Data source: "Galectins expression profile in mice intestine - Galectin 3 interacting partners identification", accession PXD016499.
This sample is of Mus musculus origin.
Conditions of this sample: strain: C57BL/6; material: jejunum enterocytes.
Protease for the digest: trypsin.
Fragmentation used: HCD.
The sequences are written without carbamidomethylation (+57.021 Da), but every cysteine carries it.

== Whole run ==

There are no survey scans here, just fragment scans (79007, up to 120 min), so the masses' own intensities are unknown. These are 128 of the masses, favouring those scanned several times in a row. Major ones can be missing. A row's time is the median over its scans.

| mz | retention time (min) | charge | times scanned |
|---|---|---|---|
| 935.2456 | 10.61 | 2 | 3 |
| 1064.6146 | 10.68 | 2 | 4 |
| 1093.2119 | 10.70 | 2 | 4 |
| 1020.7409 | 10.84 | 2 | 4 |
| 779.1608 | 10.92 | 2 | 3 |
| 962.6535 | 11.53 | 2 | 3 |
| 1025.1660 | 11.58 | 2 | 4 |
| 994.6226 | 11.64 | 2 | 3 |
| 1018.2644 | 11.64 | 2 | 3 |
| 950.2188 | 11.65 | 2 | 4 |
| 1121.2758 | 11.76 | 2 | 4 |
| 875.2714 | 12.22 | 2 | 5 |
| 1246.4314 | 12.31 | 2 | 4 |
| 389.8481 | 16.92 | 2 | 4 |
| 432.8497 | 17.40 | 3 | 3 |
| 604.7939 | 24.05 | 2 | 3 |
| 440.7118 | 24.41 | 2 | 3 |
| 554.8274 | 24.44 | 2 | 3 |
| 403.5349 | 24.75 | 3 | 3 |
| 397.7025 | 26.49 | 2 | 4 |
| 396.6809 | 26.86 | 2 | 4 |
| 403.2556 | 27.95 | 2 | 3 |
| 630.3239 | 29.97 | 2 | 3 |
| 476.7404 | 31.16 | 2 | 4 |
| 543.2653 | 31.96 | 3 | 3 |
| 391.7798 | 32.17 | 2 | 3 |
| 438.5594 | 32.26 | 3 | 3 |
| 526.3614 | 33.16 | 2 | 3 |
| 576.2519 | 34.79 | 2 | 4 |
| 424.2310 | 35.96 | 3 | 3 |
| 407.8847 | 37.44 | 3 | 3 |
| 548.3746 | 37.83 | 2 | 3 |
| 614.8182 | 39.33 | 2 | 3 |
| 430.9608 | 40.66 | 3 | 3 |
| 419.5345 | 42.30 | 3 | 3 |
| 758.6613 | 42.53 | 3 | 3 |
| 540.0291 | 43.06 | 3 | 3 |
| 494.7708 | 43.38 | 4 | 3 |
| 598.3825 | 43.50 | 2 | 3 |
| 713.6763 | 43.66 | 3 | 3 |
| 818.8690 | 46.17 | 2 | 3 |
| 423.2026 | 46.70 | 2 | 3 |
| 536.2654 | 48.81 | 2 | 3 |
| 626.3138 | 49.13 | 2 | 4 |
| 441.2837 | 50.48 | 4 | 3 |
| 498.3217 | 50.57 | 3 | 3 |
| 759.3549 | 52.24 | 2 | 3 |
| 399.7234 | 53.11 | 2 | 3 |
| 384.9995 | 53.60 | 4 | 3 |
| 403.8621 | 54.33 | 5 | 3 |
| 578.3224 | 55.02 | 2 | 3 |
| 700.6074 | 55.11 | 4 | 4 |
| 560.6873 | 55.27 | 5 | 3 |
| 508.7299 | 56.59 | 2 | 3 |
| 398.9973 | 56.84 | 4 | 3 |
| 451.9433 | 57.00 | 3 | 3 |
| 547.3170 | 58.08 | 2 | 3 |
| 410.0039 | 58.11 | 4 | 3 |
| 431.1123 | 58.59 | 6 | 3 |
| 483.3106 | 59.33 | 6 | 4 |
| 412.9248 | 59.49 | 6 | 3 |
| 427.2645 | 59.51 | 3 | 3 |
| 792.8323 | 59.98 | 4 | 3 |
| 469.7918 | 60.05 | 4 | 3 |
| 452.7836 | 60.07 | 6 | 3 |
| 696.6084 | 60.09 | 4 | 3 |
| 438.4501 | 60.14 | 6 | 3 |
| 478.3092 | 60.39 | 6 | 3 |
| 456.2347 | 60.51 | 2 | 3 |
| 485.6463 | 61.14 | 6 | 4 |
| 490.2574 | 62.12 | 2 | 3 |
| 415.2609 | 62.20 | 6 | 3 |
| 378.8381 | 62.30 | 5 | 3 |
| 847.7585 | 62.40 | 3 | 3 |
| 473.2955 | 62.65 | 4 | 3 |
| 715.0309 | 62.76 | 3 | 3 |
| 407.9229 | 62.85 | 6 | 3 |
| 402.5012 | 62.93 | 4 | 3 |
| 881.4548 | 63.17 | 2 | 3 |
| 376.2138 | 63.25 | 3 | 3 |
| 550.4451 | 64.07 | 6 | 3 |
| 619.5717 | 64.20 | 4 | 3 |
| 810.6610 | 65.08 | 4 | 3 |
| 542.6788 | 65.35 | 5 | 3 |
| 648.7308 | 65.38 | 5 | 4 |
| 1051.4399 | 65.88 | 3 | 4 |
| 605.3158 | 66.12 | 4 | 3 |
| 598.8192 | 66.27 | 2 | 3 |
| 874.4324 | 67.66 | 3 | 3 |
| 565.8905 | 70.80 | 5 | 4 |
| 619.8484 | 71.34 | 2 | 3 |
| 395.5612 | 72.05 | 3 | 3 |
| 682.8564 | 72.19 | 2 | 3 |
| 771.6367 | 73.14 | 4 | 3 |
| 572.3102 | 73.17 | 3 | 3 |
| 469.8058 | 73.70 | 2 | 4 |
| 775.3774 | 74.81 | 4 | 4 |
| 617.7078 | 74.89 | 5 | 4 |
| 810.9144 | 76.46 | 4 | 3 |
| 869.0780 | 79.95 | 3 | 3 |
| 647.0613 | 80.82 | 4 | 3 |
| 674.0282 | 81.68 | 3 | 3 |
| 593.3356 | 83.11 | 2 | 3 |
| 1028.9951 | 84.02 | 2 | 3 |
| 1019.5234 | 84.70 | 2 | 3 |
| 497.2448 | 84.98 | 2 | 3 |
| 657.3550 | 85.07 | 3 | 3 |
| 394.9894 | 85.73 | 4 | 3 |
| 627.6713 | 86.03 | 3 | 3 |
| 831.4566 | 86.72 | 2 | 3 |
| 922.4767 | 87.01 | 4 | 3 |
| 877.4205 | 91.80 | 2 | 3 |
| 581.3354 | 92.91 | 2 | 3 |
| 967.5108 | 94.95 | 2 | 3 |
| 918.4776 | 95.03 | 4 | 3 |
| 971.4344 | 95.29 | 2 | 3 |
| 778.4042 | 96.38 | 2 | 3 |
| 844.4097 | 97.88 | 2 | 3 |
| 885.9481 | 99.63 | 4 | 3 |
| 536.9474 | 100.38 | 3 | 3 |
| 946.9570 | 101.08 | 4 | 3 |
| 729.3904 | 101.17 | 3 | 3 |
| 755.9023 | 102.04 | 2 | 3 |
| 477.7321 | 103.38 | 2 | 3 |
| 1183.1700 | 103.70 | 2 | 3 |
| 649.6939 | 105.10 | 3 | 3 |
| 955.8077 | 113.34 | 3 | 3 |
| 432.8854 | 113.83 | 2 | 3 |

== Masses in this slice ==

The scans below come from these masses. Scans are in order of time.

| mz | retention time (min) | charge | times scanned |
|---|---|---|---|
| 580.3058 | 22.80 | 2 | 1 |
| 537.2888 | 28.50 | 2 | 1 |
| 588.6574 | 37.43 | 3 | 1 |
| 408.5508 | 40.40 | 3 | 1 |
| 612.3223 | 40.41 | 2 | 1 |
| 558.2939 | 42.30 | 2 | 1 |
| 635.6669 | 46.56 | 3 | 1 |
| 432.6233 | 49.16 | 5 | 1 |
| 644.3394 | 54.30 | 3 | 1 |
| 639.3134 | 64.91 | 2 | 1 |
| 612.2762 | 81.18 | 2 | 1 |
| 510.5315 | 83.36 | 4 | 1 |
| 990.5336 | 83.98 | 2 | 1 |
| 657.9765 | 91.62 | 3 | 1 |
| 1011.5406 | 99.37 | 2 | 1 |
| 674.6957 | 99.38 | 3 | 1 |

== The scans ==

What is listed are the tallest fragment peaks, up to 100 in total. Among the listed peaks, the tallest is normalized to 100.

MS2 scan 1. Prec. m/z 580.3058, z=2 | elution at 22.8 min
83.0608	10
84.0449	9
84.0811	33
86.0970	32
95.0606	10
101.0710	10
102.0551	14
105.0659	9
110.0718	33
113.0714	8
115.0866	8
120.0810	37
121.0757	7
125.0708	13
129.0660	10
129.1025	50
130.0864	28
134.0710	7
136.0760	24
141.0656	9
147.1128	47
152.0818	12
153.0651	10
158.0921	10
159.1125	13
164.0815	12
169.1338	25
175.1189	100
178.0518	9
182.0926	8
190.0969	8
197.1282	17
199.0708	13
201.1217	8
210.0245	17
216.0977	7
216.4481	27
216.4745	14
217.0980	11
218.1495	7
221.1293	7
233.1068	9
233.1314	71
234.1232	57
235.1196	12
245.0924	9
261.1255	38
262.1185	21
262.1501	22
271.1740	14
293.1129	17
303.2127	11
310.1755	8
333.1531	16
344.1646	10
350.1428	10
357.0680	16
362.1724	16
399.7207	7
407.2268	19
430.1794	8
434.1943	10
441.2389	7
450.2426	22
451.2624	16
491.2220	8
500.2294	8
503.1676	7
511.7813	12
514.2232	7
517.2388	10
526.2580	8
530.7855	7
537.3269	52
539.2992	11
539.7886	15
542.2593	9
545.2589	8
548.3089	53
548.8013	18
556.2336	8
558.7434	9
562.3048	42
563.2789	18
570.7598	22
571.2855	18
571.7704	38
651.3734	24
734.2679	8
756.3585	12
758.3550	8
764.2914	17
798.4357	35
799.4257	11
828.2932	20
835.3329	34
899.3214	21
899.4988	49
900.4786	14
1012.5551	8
Peptide candidates:
1. M(ox)LTFNPHKR	near certain, 99%
Interpreted peaks: 175.12 y1; 303.21 y2; 537.33 y4; 651.37 y5; 798.44 y6; 399.72 y6²⁺; 899.50 y7; 450.24 y7²⁺; 1012.56 y8; 261.13 b2; 362.17 b3; 158.09 y1-NH3; 441.24 y7-H2O²⁺; 197.13 b2-CH4SO; 344.16 b3-H2O; 233.13 a2; 84.08 K-NH3 immonium; 86.10 L/I immonium; 110.07 H immonium; 120.08 F immonium

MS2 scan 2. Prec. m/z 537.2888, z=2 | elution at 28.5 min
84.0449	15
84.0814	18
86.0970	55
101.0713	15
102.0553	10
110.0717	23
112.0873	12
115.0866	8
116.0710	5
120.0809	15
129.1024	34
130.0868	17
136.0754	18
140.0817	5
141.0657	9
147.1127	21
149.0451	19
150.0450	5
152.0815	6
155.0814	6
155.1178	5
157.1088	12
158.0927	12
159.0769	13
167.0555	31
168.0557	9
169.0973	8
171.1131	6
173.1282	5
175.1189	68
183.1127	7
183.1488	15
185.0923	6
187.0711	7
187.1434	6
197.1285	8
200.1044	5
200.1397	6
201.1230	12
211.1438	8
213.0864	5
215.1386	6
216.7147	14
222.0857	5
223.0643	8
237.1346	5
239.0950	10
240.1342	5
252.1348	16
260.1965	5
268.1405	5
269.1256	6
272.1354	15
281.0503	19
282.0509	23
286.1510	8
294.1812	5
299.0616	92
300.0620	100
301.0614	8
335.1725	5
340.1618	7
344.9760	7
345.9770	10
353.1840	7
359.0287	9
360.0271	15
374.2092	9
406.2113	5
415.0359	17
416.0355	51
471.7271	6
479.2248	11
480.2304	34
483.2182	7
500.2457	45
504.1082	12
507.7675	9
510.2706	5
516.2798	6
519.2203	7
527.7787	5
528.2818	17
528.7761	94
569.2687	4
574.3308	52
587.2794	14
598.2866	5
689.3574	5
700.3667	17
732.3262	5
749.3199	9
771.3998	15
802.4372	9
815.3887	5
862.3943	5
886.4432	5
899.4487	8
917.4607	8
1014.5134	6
Peptide candidates:
1. RDIDSLAQR	near certain, 99%
Interpreted peaks: 175.12 y1; 574.33 y5; 689.36 y6; 802.44 y7; 917.46 y8; 272.14 b2; 500.25 b4; 587.28 b5; 700.37 b6; 771.40 b7; 899.45 b8; 157.11 y1-H2O; 158.09 y1-NH3; 286.15 y2-NH3; 483.22 b4-NH3; 569.27 b5-H2O; 528.28 parent-H2O²⁺; 528.78 parent-NH3²⁺; 84.04 Q-NH3 immonium; 86.10 L/I immonium; 101.07 Q immonium; 112.09 R-NH3 immonium

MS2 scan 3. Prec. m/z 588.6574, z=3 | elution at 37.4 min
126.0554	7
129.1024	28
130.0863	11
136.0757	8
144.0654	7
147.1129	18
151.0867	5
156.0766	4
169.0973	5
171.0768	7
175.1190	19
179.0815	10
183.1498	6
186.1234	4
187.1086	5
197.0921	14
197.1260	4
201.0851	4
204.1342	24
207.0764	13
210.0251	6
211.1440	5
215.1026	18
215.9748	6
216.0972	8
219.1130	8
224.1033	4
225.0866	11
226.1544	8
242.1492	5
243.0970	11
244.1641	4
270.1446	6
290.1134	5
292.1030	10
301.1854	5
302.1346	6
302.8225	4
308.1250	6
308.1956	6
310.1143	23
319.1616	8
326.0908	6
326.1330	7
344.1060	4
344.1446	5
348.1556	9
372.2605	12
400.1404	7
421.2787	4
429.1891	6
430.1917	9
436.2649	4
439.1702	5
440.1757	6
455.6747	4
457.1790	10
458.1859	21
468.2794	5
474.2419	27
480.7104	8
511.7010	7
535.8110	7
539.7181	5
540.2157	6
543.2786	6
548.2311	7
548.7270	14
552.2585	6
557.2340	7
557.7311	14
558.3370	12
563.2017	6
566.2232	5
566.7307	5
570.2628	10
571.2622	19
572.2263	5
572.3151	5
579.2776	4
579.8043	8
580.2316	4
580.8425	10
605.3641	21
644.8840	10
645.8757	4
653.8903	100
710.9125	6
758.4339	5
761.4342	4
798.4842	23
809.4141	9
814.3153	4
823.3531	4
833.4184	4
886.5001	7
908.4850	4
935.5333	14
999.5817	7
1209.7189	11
Peptide candidates:
1. (ac)-EATNPPIIQEEKPKK	likely, 75%
Interpreted peaks: 147.11 y1; 372.26 y3; 758.43 y6; 886.50 y7; 999.58 y8; 1209.72 y10; 605.36 y10²⁺; 653.89 y11²⁺; 710.91 y12²⁺; 761.43 y13²⁺; 243.10 b2; 344.14 b3; 458.19 b4; 129.10 y1-H2O; 130.09 y1-NH3; 644.88 y11-H2O²⁺; 225.09 b2-H2O; 326.13 b3-H2O; 440.18 b4-H2O; 144.07 a1; 215.10 a2; 430.19 a4; 308.20 internal PPI; 421.28 internal PPII

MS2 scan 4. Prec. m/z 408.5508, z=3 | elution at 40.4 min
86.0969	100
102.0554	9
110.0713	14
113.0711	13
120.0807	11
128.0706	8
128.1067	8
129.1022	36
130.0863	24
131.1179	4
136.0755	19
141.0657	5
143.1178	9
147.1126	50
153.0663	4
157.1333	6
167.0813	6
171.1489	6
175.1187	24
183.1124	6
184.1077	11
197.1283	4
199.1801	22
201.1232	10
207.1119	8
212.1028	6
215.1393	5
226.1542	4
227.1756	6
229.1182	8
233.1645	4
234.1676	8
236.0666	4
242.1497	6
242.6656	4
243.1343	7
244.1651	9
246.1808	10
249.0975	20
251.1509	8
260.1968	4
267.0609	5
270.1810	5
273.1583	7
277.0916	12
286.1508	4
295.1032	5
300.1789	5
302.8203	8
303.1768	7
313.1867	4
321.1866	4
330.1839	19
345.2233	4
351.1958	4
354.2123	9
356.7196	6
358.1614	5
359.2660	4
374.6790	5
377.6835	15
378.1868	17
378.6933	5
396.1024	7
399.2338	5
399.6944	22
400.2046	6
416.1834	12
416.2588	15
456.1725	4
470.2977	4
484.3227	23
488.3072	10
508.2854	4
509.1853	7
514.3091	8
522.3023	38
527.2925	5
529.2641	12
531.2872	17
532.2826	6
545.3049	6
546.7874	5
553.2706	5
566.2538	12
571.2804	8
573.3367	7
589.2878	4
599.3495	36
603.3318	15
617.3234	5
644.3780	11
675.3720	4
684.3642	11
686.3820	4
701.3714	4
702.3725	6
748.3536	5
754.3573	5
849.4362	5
Peptide candidates:
1. LHEADLELQR	near certain, 99%
Interpreted peaks: 175.12 y1; 303.18 y2; 416.26 y3; 545.30 y4; 273.16 y4²⁺; 251.15 b2; 566.25 b5; 286.15 y2-NH3; 399.23 y3-NH3; 527.29 y4-H2O; 321.19 y5-NH3²⁺; 378.69 y6-NH3²⁺; 358.16 internal DLE; 86.10 L/I immonium; 102.06 E immonium; 110.07 H immonium

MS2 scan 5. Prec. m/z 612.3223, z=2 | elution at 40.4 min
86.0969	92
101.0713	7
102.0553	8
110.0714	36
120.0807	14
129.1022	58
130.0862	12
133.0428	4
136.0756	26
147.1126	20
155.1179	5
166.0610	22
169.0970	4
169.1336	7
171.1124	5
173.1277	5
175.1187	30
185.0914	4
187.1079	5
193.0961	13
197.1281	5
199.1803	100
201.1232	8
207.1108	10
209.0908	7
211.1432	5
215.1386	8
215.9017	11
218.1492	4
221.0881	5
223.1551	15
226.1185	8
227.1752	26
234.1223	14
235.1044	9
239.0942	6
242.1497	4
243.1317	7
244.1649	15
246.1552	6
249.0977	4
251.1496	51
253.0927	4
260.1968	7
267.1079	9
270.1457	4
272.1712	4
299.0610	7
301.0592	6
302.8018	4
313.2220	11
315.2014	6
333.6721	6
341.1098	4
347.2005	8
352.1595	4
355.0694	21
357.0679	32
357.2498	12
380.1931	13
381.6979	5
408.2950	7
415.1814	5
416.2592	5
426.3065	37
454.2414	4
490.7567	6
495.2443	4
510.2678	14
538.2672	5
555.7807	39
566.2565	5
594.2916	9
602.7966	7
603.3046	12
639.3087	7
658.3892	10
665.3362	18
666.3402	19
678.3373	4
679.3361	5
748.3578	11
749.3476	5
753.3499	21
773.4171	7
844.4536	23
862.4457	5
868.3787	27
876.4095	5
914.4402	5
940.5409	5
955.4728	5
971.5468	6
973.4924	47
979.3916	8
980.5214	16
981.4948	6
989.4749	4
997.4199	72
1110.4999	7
The same neutral mass as scan 4, at another charge and at about the same time. Recurring here: that scan's b2, b5, y1 and y3.
Peptide candidates:
1. LHEADLELQR	near certain, 99%
Interpreted peaks: 175.12 y1; 416.26 y3; 658.39 y5; 773.42 y6; 844.45 y7; 973.49 y8; 555.78 y9²⁺; 251.15 b2; 380.19 b3; 566.26 b5; 679.34 b6; 955.47 y8-H2O; 223.16 a2; 86.10 L/I immonium; 101.07 Q immonium; 102.06 E immonium; 110.07 H immonium
Another precursor seems to contribute: LIEDNEYTAR, 2+, precursor 612.30. Ions: 227.18 b2; 246.16 y2; 347.20 y3; 510.27 y4; 639.31 y5; 753.35 y6; 868.38 y7; 997.42 y8; 1110.50 y9

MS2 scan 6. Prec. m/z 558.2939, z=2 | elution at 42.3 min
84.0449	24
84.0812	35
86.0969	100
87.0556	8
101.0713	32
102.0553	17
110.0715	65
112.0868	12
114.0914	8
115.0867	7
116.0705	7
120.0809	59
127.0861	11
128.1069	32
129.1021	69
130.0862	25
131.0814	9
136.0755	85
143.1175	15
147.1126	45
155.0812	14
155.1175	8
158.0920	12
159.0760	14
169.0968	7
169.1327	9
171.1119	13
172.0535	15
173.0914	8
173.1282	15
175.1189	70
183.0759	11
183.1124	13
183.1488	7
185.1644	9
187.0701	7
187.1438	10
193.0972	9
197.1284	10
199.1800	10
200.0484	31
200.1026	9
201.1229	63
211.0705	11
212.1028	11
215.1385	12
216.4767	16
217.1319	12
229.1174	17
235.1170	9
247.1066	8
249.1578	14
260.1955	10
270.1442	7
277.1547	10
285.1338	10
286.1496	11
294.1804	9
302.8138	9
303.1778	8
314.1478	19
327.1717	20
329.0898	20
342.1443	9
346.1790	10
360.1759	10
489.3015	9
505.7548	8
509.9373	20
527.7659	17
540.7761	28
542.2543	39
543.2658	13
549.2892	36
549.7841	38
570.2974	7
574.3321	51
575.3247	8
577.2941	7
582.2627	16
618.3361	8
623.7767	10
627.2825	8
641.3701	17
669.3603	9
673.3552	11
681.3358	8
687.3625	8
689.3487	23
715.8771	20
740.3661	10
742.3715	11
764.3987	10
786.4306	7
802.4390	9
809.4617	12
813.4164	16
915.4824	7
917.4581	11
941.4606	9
Relative to scan 2, the neutral mass is about 42.01 Da heavier. Recurring here: that scan's y1, y5, y6, y7 and y8. Moved by the same mass: scan 2's b2 to 314.15, b4 to 542.25, b6 to 742.37, b7 to 813.42, b8 to 941.46.
Peptide candidates:
1. (ac)-RDIDSLAQR	likely, 75%
Interpreted peaks: 175.12 y1; 303.18 y2; 574.33 y5; 689.35 y6; 802.44 y7; 917.46 y8; 314.15 b2; 542.25 b4; 742.37 b6; 813.42 b7; 941.46 b8; 158.09 y1-NH3; 286.15 a2; 549.29 parent-H2O²⁺; 549.78 parent-NH3²⁺; 84.04 Q-NH3 immonium; 86.10 L/I immonium; 101.07 Q immonium; 112.09 R-NH3 immonium

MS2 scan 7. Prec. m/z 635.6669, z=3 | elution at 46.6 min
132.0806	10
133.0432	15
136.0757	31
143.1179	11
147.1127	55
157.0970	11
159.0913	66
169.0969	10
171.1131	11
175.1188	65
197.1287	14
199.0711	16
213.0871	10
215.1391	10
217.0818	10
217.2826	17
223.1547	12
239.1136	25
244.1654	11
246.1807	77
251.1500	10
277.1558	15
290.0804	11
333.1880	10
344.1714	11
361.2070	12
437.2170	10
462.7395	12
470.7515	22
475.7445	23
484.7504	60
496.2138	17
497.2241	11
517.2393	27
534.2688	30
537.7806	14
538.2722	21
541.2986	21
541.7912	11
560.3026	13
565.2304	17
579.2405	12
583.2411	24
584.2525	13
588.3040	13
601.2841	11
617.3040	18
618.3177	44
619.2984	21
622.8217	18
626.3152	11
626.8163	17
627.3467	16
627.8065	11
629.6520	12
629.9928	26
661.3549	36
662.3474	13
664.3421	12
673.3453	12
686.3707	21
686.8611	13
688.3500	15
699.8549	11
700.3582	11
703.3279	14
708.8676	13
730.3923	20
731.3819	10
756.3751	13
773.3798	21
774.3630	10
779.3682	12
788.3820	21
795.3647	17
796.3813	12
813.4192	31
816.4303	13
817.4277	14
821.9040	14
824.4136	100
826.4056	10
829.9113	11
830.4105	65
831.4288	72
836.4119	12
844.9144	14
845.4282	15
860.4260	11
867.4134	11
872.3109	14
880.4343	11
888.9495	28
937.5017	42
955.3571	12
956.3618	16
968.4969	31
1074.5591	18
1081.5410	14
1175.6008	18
Peptide candidates:
1. KGSFNPVTHIYTAQDVK	near certain, 99%
Interpreted peaks: 147.11 y1; 246.18 y2; 361.21 y3; 560.30 y5; 661.35 y6; 824.41 y7; 937.50 y8; 1074.56 y9; 537.78 y9²⁺; 1175.60 y10; 588.30 y10²⁺; 686.37 y12²⁺; 860.43 y15²⁺; 888.95 y16²⁺; 534.27 b5; 730.39 b7; 831.43 b8; 968.50 b9; 484.75 b9²⁺; 541.30 b10²⁺; 622.82 b11²⁺; 673.35 b12²⁺; 708.87 b13²⁺; 830.41 b15²⁺; 880.43 y16-NH3²⁺; 169.10 b2-NH3; 517.24 b5-NH3; 813.42 b8-H2O; 475.74 b9-H2O²⁺; 664.34 b12-H2O²⁺; 699.85 b13-H2O²⁺; 700.36 b13-NH3²⁺; 821.90 b15-NH3²⁺; 629.65 parent-H2O³⁺; 629.99 parent-NH3³⁺; 197.13 internal PV; 223.15 internal HI-CO; 239.11 internal TH; 251.15 internal HI; 277.16 internal IY; 136.08 Y immonium

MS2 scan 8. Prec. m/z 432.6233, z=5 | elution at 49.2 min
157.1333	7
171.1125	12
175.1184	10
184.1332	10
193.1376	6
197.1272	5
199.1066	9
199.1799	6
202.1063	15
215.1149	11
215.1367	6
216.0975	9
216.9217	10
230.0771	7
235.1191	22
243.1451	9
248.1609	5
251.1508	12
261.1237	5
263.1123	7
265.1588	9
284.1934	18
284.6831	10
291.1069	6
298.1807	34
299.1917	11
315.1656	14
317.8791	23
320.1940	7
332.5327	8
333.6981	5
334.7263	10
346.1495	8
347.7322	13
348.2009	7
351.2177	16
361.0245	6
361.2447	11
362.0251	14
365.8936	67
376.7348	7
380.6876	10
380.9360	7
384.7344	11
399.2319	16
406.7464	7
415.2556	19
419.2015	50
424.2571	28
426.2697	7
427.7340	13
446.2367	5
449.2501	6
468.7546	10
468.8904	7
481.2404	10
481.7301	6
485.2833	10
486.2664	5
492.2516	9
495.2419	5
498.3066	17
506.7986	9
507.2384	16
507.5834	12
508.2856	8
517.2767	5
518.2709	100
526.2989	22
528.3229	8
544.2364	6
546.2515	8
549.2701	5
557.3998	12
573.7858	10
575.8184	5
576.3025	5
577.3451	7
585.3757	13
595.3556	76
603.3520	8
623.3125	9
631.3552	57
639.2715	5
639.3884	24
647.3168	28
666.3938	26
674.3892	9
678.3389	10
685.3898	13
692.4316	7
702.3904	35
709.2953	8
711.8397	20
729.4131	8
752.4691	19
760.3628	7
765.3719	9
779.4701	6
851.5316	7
Peptide candidates:
1. VALLQDPEFYEHRKEER	very likely, 90%
Interpreted peaks: 175.12 y1; 427.73 y6²⁺; 492.25 y7²⁺; 573.79 y8²⁺; 647.32 y9²⁺; 711.84 y10²⁺; 760.36 y11²⁺; 507.24 y11³⁺; 171.11 b2; 284.19 b3; 576.30 b14³⁺
Another precursor seems to contribute: RFDVLAPHLTK, 3+, precursor 432.92. Ions: 248.16 y2; 361.24 y3; 419.20 b3; 518.27 b4; 595.36 y5; 631.36 b5; 666.39 y6; 702.39 b6; 779.47 y7

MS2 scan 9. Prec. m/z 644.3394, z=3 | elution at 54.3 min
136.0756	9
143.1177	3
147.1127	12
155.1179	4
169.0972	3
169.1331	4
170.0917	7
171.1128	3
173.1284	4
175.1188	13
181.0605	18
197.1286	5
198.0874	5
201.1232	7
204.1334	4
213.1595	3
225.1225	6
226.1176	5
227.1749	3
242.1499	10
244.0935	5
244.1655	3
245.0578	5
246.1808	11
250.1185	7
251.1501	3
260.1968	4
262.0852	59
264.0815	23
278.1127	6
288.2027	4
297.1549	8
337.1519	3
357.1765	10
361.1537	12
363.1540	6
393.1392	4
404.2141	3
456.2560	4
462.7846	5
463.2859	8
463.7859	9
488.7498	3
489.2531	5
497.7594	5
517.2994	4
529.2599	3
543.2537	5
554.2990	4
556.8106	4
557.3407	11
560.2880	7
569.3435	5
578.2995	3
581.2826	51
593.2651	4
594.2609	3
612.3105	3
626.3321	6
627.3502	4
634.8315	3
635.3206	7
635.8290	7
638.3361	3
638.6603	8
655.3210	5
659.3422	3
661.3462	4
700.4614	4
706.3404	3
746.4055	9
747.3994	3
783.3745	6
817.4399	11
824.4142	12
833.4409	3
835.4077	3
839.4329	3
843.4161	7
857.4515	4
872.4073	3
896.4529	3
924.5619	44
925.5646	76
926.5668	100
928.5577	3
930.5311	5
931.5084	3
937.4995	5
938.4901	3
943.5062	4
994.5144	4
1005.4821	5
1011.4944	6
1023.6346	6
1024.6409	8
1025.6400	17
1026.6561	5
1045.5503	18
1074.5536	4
Peptide candidates:
1. (+26)-KGSFNPVTHIYTAQDVK	long shot, 35%
Interpreted peaks: 147.11 y1; 246.18 y2; 661.35 y6; 824.41 y7; 937.50 y8; 1074.55 y9; 155.12 b1; 560.29 b5; 857.45 b8; 994.51 b9; 497.76 b9²⁺; 554.30 b10²⁺; 635.83 b11²⁺; 843.42 b15²⁺; 543.25 b5-NH3; 839.43 b8-H2O; 488.75 b9-H2O²⁺; 638.34 parent-H2O³⁺; 638.66 parent-NH3³⁺; 136.08 Y immonium

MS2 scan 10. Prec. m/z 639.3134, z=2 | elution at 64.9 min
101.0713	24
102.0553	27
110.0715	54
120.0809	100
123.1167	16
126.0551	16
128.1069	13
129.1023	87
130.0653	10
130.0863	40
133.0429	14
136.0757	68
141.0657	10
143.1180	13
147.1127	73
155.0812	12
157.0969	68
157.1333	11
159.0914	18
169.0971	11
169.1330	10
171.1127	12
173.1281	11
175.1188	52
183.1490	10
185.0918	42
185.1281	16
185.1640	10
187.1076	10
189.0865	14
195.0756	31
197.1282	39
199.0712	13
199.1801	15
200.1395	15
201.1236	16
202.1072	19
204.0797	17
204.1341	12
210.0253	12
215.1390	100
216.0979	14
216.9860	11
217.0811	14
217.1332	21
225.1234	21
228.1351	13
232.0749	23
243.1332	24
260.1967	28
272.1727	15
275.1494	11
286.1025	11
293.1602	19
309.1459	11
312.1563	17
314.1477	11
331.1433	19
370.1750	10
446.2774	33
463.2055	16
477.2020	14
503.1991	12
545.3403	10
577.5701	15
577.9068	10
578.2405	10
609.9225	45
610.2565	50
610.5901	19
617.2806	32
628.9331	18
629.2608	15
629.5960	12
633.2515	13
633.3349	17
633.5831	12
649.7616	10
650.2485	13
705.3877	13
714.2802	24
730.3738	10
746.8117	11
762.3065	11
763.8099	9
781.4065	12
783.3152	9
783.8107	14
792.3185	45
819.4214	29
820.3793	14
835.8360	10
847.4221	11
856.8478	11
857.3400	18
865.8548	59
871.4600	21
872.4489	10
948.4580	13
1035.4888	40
Peptide candidates:
1. ELSENCVWLK	near certain, 99%
Interpreted peaks: 147.11 y1; 260.20 y2; 446.28 y3; 545.34 y4; 705.39 y5; 819.42 y6; 948.46 y7; 1035.49 y8; 243.13 b2; 129.10 y1-H2O; 130.09 y1-NH3; 225.12 b2-H2O; 312.16 b3-H2O; 102.06 a1; 215.14 a2; 133.04 C(cam) immonium; 159.09 W immonium

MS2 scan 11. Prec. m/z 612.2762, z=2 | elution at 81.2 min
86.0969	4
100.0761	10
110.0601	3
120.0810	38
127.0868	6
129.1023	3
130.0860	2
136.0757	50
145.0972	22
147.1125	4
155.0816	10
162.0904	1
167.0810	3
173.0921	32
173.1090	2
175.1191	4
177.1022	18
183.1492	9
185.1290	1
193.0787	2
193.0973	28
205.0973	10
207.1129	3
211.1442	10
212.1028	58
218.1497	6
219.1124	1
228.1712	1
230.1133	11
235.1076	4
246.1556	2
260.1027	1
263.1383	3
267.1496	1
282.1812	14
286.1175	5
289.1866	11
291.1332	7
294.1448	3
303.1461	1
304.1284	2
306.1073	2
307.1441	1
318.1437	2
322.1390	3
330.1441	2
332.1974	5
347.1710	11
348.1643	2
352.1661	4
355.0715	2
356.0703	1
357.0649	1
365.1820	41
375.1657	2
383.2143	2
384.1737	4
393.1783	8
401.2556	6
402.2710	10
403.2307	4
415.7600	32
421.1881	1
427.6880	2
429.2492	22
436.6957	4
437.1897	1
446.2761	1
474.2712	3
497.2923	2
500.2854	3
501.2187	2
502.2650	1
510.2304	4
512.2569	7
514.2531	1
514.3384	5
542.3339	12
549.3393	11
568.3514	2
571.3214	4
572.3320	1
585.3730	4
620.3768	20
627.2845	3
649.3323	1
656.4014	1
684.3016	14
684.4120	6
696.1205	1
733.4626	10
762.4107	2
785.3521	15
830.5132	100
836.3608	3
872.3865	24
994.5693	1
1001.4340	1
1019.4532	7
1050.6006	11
Peptide candidates:
1. GFFSTGDEHAR	near certain, 99%
Interpreted peaks: 175.12 y1; 246.16 y2; 383.21 y3; 512.26 y4; 627.28 y5; 684.30 y6; 785.35 y7; 393.18 y7²⁺; 872.39 y8; 436.70 y8²⁺; 1019.45 y9; 510.23 y9²⁺; 205.10 b2; 352.17 b3; 384.17 y7-H2O²⁺; 427.69 y8-H2O²⁺; 1001.43 y9-H2O; 421.19 b4-H2O; 177.10 a2; 120.08 F immonium

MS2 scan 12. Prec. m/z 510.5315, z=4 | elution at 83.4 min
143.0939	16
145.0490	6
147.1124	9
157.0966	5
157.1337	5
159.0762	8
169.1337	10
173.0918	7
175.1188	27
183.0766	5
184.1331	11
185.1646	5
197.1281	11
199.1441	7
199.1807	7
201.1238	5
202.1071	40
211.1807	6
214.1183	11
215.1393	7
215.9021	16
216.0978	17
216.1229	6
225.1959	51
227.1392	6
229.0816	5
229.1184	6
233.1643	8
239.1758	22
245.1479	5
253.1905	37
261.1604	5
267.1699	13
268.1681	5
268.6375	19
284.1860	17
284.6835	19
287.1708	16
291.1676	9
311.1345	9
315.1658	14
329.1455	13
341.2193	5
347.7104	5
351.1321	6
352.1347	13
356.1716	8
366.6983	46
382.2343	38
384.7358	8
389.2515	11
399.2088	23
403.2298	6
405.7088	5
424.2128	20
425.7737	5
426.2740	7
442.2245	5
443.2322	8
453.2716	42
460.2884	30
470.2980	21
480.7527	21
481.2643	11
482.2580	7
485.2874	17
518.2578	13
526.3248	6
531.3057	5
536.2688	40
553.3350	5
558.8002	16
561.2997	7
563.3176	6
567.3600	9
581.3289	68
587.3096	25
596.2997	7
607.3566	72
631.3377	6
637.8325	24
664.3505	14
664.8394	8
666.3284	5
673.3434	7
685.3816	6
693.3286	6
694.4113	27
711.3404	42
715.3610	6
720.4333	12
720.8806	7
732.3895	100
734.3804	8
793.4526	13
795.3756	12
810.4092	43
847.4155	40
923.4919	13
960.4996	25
Peptide candidates:
1. (+26)-LLEAQIATGGVIDPVHSHR	very likely, 90%
Interpreted peaks: 175.12 y1; 399.21 y3; 536.27 y4; 268.64 y4²⁺; 732.39 y6; 366.70 y6²⁺; 847.42 y7; 424.21 y7²⁺; 960.50 y8; 480.75 y8²⁺; 558.80 y10²⁺; 587.31 y11²⁺; 637.83 y12²⁺; 253.19 b2; 382.23 b3; 453.27 b4; 581.33 b5; 694.41 b6; 518.26 y4-H2O; 715.36 y6-NH3; 664.35 y13-H2O²⁺; 664.84 y13-NH3²⁺; 563.32 b5-H2O; 225.20 a2; 553.34 a5; 157.10 internal GV; 159.08 internal TG; 169.13 internal PV-CO; 173.09 internal AT; 197.13 internal PV; 201.12 internal ID-CO; 214.12 internal GGV; 216.10 internal TGG; 229.12 internal ID; 311.13 internal EAQ-H2O; 315.17 internal TGGV; 329.15 internal EAQ

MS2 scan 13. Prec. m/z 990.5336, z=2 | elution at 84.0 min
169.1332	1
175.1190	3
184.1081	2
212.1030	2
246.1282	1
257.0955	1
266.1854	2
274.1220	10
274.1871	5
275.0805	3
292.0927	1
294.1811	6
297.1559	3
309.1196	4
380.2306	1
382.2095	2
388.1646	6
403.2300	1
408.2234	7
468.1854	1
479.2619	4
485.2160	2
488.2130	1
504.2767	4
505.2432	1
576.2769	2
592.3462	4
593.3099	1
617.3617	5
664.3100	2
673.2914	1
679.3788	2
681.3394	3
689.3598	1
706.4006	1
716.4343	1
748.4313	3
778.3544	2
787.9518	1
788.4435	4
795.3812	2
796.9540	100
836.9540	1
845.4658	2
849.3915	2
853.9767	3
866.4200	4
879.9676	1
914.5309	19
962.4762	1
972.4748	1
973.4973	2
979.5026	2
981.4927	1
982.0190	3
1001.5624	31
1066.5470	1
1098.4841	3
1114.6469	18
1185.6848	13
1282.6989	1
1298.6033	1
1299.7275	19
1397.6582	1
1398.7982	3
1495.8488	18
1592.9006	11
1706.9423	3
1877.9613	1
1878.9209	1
Peptide candidates:
1. LCNPPVNAISPTVITEVR	near certain, 99%
Interpreted peaks: 175.12 y1; 274.19 y2; 403.23 y3; 504.28 y4; 617.36 y5; 716.43 y6; 914.53 y8; 1001.56 y9; 1114.65 y10; 1185.68 y11; 1299.73 y12; 1398.80 y13; 1495.85 y14; 748.43 y14²⁺; 1592.90 y15; 796.95 y15²⁺; 1706.94 y16; 853.98 y16²⁺; 274.12 b2; 388.16 b3; 485.22 b4; 681.34 b6; 795.38 b7; 866.42 b8; 979.50 b9; 1282.70 y12-NH3; 787.95 y15-H2O²⁺; 788.44 y15-NH3²⁺; 845.47 y16-NH3²⁺; 664.31 b6-NH3; 778.35 b7-NH3; 849.39 b8-NH3; 962.48 b9-NH3; 246.13 a2; 982.02 parent-NH3²⁺; 184.11 internal NP-CO; 212.10 internal NP; 275.08 internal CN; 294.18 internal PPV; 382.21 internal PVNA; 408.22 internal NPPV; 479.26 internal PPVNA; 592.35 internal PPVNAI

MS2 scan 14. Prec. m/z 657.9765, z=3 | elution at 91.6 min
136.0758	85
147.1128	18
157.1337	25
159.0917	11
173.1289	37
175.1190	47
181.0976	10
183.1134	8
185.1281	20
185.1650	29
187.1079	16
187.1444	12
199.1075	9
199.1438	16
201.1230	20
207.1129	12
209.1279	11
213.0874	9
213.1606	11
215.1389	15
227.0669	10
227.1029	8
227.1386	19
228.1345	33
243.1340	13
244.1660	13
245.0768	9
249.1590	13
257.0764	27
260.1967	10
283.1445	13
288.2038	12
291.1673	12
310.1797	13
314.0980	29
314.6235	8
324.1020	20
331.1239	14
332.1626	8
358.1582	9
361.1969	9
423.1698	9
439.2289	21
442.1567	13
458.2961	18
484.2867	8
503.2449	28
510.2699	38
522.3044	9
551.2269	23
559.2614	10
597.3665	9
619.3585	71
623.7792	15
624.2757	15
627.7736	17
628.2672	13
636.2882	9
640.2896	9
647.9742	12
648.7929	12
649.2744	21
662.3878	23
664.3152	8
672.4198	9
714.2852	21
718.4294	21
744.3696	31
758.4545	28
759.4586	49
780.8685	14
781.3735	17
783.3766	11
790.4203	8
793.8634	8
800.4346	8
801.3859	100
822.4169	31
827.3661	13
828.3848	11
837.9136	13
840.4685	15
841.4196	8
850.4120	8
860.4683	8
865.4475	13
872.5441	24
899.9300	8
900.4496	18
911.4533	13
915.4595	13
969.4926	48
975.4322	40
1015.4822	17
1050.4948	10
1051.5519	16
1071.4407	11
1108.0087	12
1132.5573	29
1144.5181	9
Peptide candidates:
1. YCVQYLEDVGSFAYTR via the M+1 peak	very likely, 90%
Interpreted peaks: 175.12 y1; 439.23 y3; 510.27 y4; 744.37 y6; 801.39 y7; 900.45 y8; 1015.48 y9; 1144.52 y10; 324.10 b2; 423.17 b3; 551.23 b4; 714.29 b5; 827.37 b6; 1071.44 b8; 783.38 y7-H2O; 358.16 internal LED; 136.08 Y immonium

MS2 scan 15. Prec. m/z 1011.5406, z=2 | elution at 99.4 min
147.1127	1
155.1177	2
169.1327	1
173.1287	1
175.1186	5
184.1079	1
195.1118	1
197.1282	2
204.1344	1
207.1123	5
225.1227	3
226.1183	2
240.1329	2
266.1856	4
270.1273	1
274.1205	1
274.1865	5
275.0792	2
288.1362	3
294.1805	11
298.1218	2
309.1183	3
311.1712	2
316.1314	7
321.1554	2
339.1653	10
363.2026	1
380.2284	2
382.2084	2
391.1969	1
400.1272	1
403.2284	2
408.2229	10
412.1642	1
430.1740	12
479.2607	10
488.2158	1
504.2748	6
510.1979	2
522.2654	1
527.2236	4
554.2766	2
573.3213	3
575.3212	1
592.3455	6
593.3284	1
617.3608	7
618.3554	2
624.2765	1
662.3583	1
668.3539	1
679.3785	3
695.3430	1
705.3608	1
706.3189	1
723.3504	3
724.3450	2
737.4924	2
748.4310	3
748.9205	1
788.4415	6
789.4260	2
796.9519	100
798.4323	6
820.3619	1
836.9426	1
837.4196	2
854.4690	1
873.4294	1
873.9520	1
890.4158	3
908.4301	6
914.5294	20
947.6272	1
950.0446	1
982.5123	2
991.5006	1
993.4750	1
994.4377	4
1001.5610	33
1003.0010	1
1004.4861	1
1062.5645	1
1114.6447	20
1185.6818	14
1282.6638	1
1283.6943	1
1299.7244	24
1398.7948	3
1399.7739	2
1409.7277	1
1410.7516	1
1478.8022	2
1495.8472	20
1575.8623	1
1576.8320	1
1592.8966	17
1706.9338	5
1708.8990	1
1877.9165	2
Compared with scan 13, this peptide measures about 42.01 Da heavier. The peaks in common include scan 13's y11, y12, y13, y14, y14²⁺, y15, y15²⁺ and y16. Moved by the same mass: scan 13's b2 to 316.13, b3 to 430.17, b4 to 527.22, b6 to 723.35, b8 to 908.43.
Peptide candidates:
1. (ac)-LCNPPVNAISPTVITEVR	likely, 65%
Interpreted peaks: 175.12 y1; 274.19 y2; 403.23 y3; 504.27 y4; 617.36 y5; 914.53 y8; 1001.56 y9; 1114.64 y10; 1185.68 y11; 1299.72 y12; 1398.79 y13; 1495.85 y14; 748.43 y14²⁺; 1592.90 y15; 796.95 y15²⁺; 1706.93 y16; 316.13 b2; 430.17 b3; 527.22 b4; 624.28 b5; 723.35 b6; 908.43 b8; 1575.86 y15-NH3; 788.44 y15-NH3²⁺; 298.12 b2-H2O; 412.16 b3-H2O; 510.20 b4-NH3; 706.32 b6-NH3; 820.36 b7-NH3; 890.42 b8-H2O; 1004.49 b9-NH3; 288.14 a2; 169.13 internal PV-CO; 195.11 internal PP; 197.13 internal PV; 275.08 internal CN; 294.18 internal PPV; 311.17 internal PVN; 382.21 internal PVNA; 408.22 internal NPPV; 479.26 internal PPVNA; 592.35 internal PPVNAI

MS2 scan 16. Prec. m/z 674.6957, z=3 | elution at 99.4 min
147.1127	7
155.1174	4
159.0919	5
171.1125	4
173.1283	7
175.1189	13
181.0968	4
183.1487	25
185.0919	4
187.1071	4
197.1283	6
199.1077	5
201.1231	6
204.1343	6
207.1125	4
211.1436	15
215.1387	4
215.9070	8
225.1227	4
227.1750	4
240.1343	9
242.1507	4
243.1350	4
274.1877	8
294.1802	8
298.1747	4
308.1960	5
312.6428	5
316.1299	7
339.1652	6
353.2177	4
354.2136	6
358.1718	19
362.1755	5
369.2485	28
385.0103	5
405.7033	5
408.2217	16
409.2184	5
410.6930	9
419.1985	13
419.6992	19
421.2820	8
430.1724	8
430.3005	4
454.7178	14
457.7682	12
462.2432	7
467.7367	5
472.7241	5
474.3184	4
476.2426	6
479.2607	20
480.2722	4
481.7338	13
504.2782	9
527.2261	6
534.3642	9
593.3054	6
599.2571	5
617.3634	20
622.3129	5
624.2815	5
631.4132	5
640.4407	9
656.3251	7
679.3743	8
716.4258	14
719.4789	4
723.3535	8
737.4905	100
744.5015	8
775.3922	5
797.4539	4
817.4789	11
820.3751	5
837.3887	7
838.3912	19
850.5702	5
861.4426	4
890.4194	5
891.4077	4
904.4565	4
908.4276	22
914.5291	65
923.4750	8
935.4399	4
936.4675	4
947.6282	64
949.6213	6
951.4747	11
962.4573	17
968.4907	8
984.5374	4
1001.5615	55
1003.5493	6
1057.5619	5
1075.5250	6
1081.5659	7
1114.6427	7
Relative to scan 13, the neutral mass is about 42.01 Da heavier. The peaks in common include that scan's y1, y2, y4, y5, y6, y8, y9 and y10. Shifted by that mass: that scan's b2 to 316.13, b3 to 430.17, b4 to 527.23, b6 to 723.35, b7 to 837.39.
Peptide candidates:
1. (ac)-LCNPPVNAISPTVITEVR	likely, 80%
Interpreted peaks: 175.12 y1; 274.19 y2; 504.28 y4; 617.36 y5; 716.43 y6; 817.48 y7; 914.53 y8; 457.77 y8²⁺; 1001.56 y9; 1114.64 y10; 316.13 b2; 430.17 b3; 527.23 b4; 624.28 b5; 723.35 b6; 837.39 b7; 908.43 b8; 984.54 y9-NH3; 820.38 b7-NH3; 890.42 b8-H2O; 891.41 b8-NH3; 294.18 internal PPV; 298.17 internal ISP; 408.22 internal NPPV; 479.26 internal PPVNA

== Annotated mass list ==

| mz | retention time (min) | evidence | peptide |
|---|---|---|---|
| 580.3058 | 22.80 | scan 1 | M(ox)LTFNPHKR |
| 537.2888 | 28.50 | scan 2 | RDIDSLAQR |
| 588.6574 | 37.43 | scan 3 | (ac)-EATNPPIIQEEKPKK (uncertain) |
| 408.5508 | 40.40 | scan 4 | LHEADLELQR |
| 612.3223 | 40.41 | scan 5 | LHEADLELQR |
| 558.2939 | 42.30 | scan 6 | (ac)-RDIDSLAQR (uncertain) |
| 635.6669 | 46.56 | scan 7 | KGSFNPVTHIYTAQDVK |
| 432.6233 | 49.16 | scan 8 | VALLQDPEFYEHRKEER |
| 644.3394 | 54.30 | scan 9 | (+26)-KGSFNPVTHIYTAQDVK (only a guess) |
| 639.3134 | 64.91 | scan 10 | ELSENCVWLK |
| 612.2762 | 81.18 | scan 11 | GFFSTGDEHAR |
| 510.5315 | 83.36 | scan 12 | (+26)-LLEAQIATGGVIDPVHSHR |
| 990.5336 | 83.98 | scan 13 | LCNPPVNAISPTVITEVR |
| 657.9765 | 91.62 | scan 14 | YCVQYLEDVGSFAYTR via the M+1 peak |
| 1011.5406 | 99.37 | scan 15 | (ac)-LCNPPVNAISPTVITEVR (uncertain) |
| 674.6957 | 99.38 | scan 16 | (ac)-LCNPPVNAISPTVITEVR (uncertain) |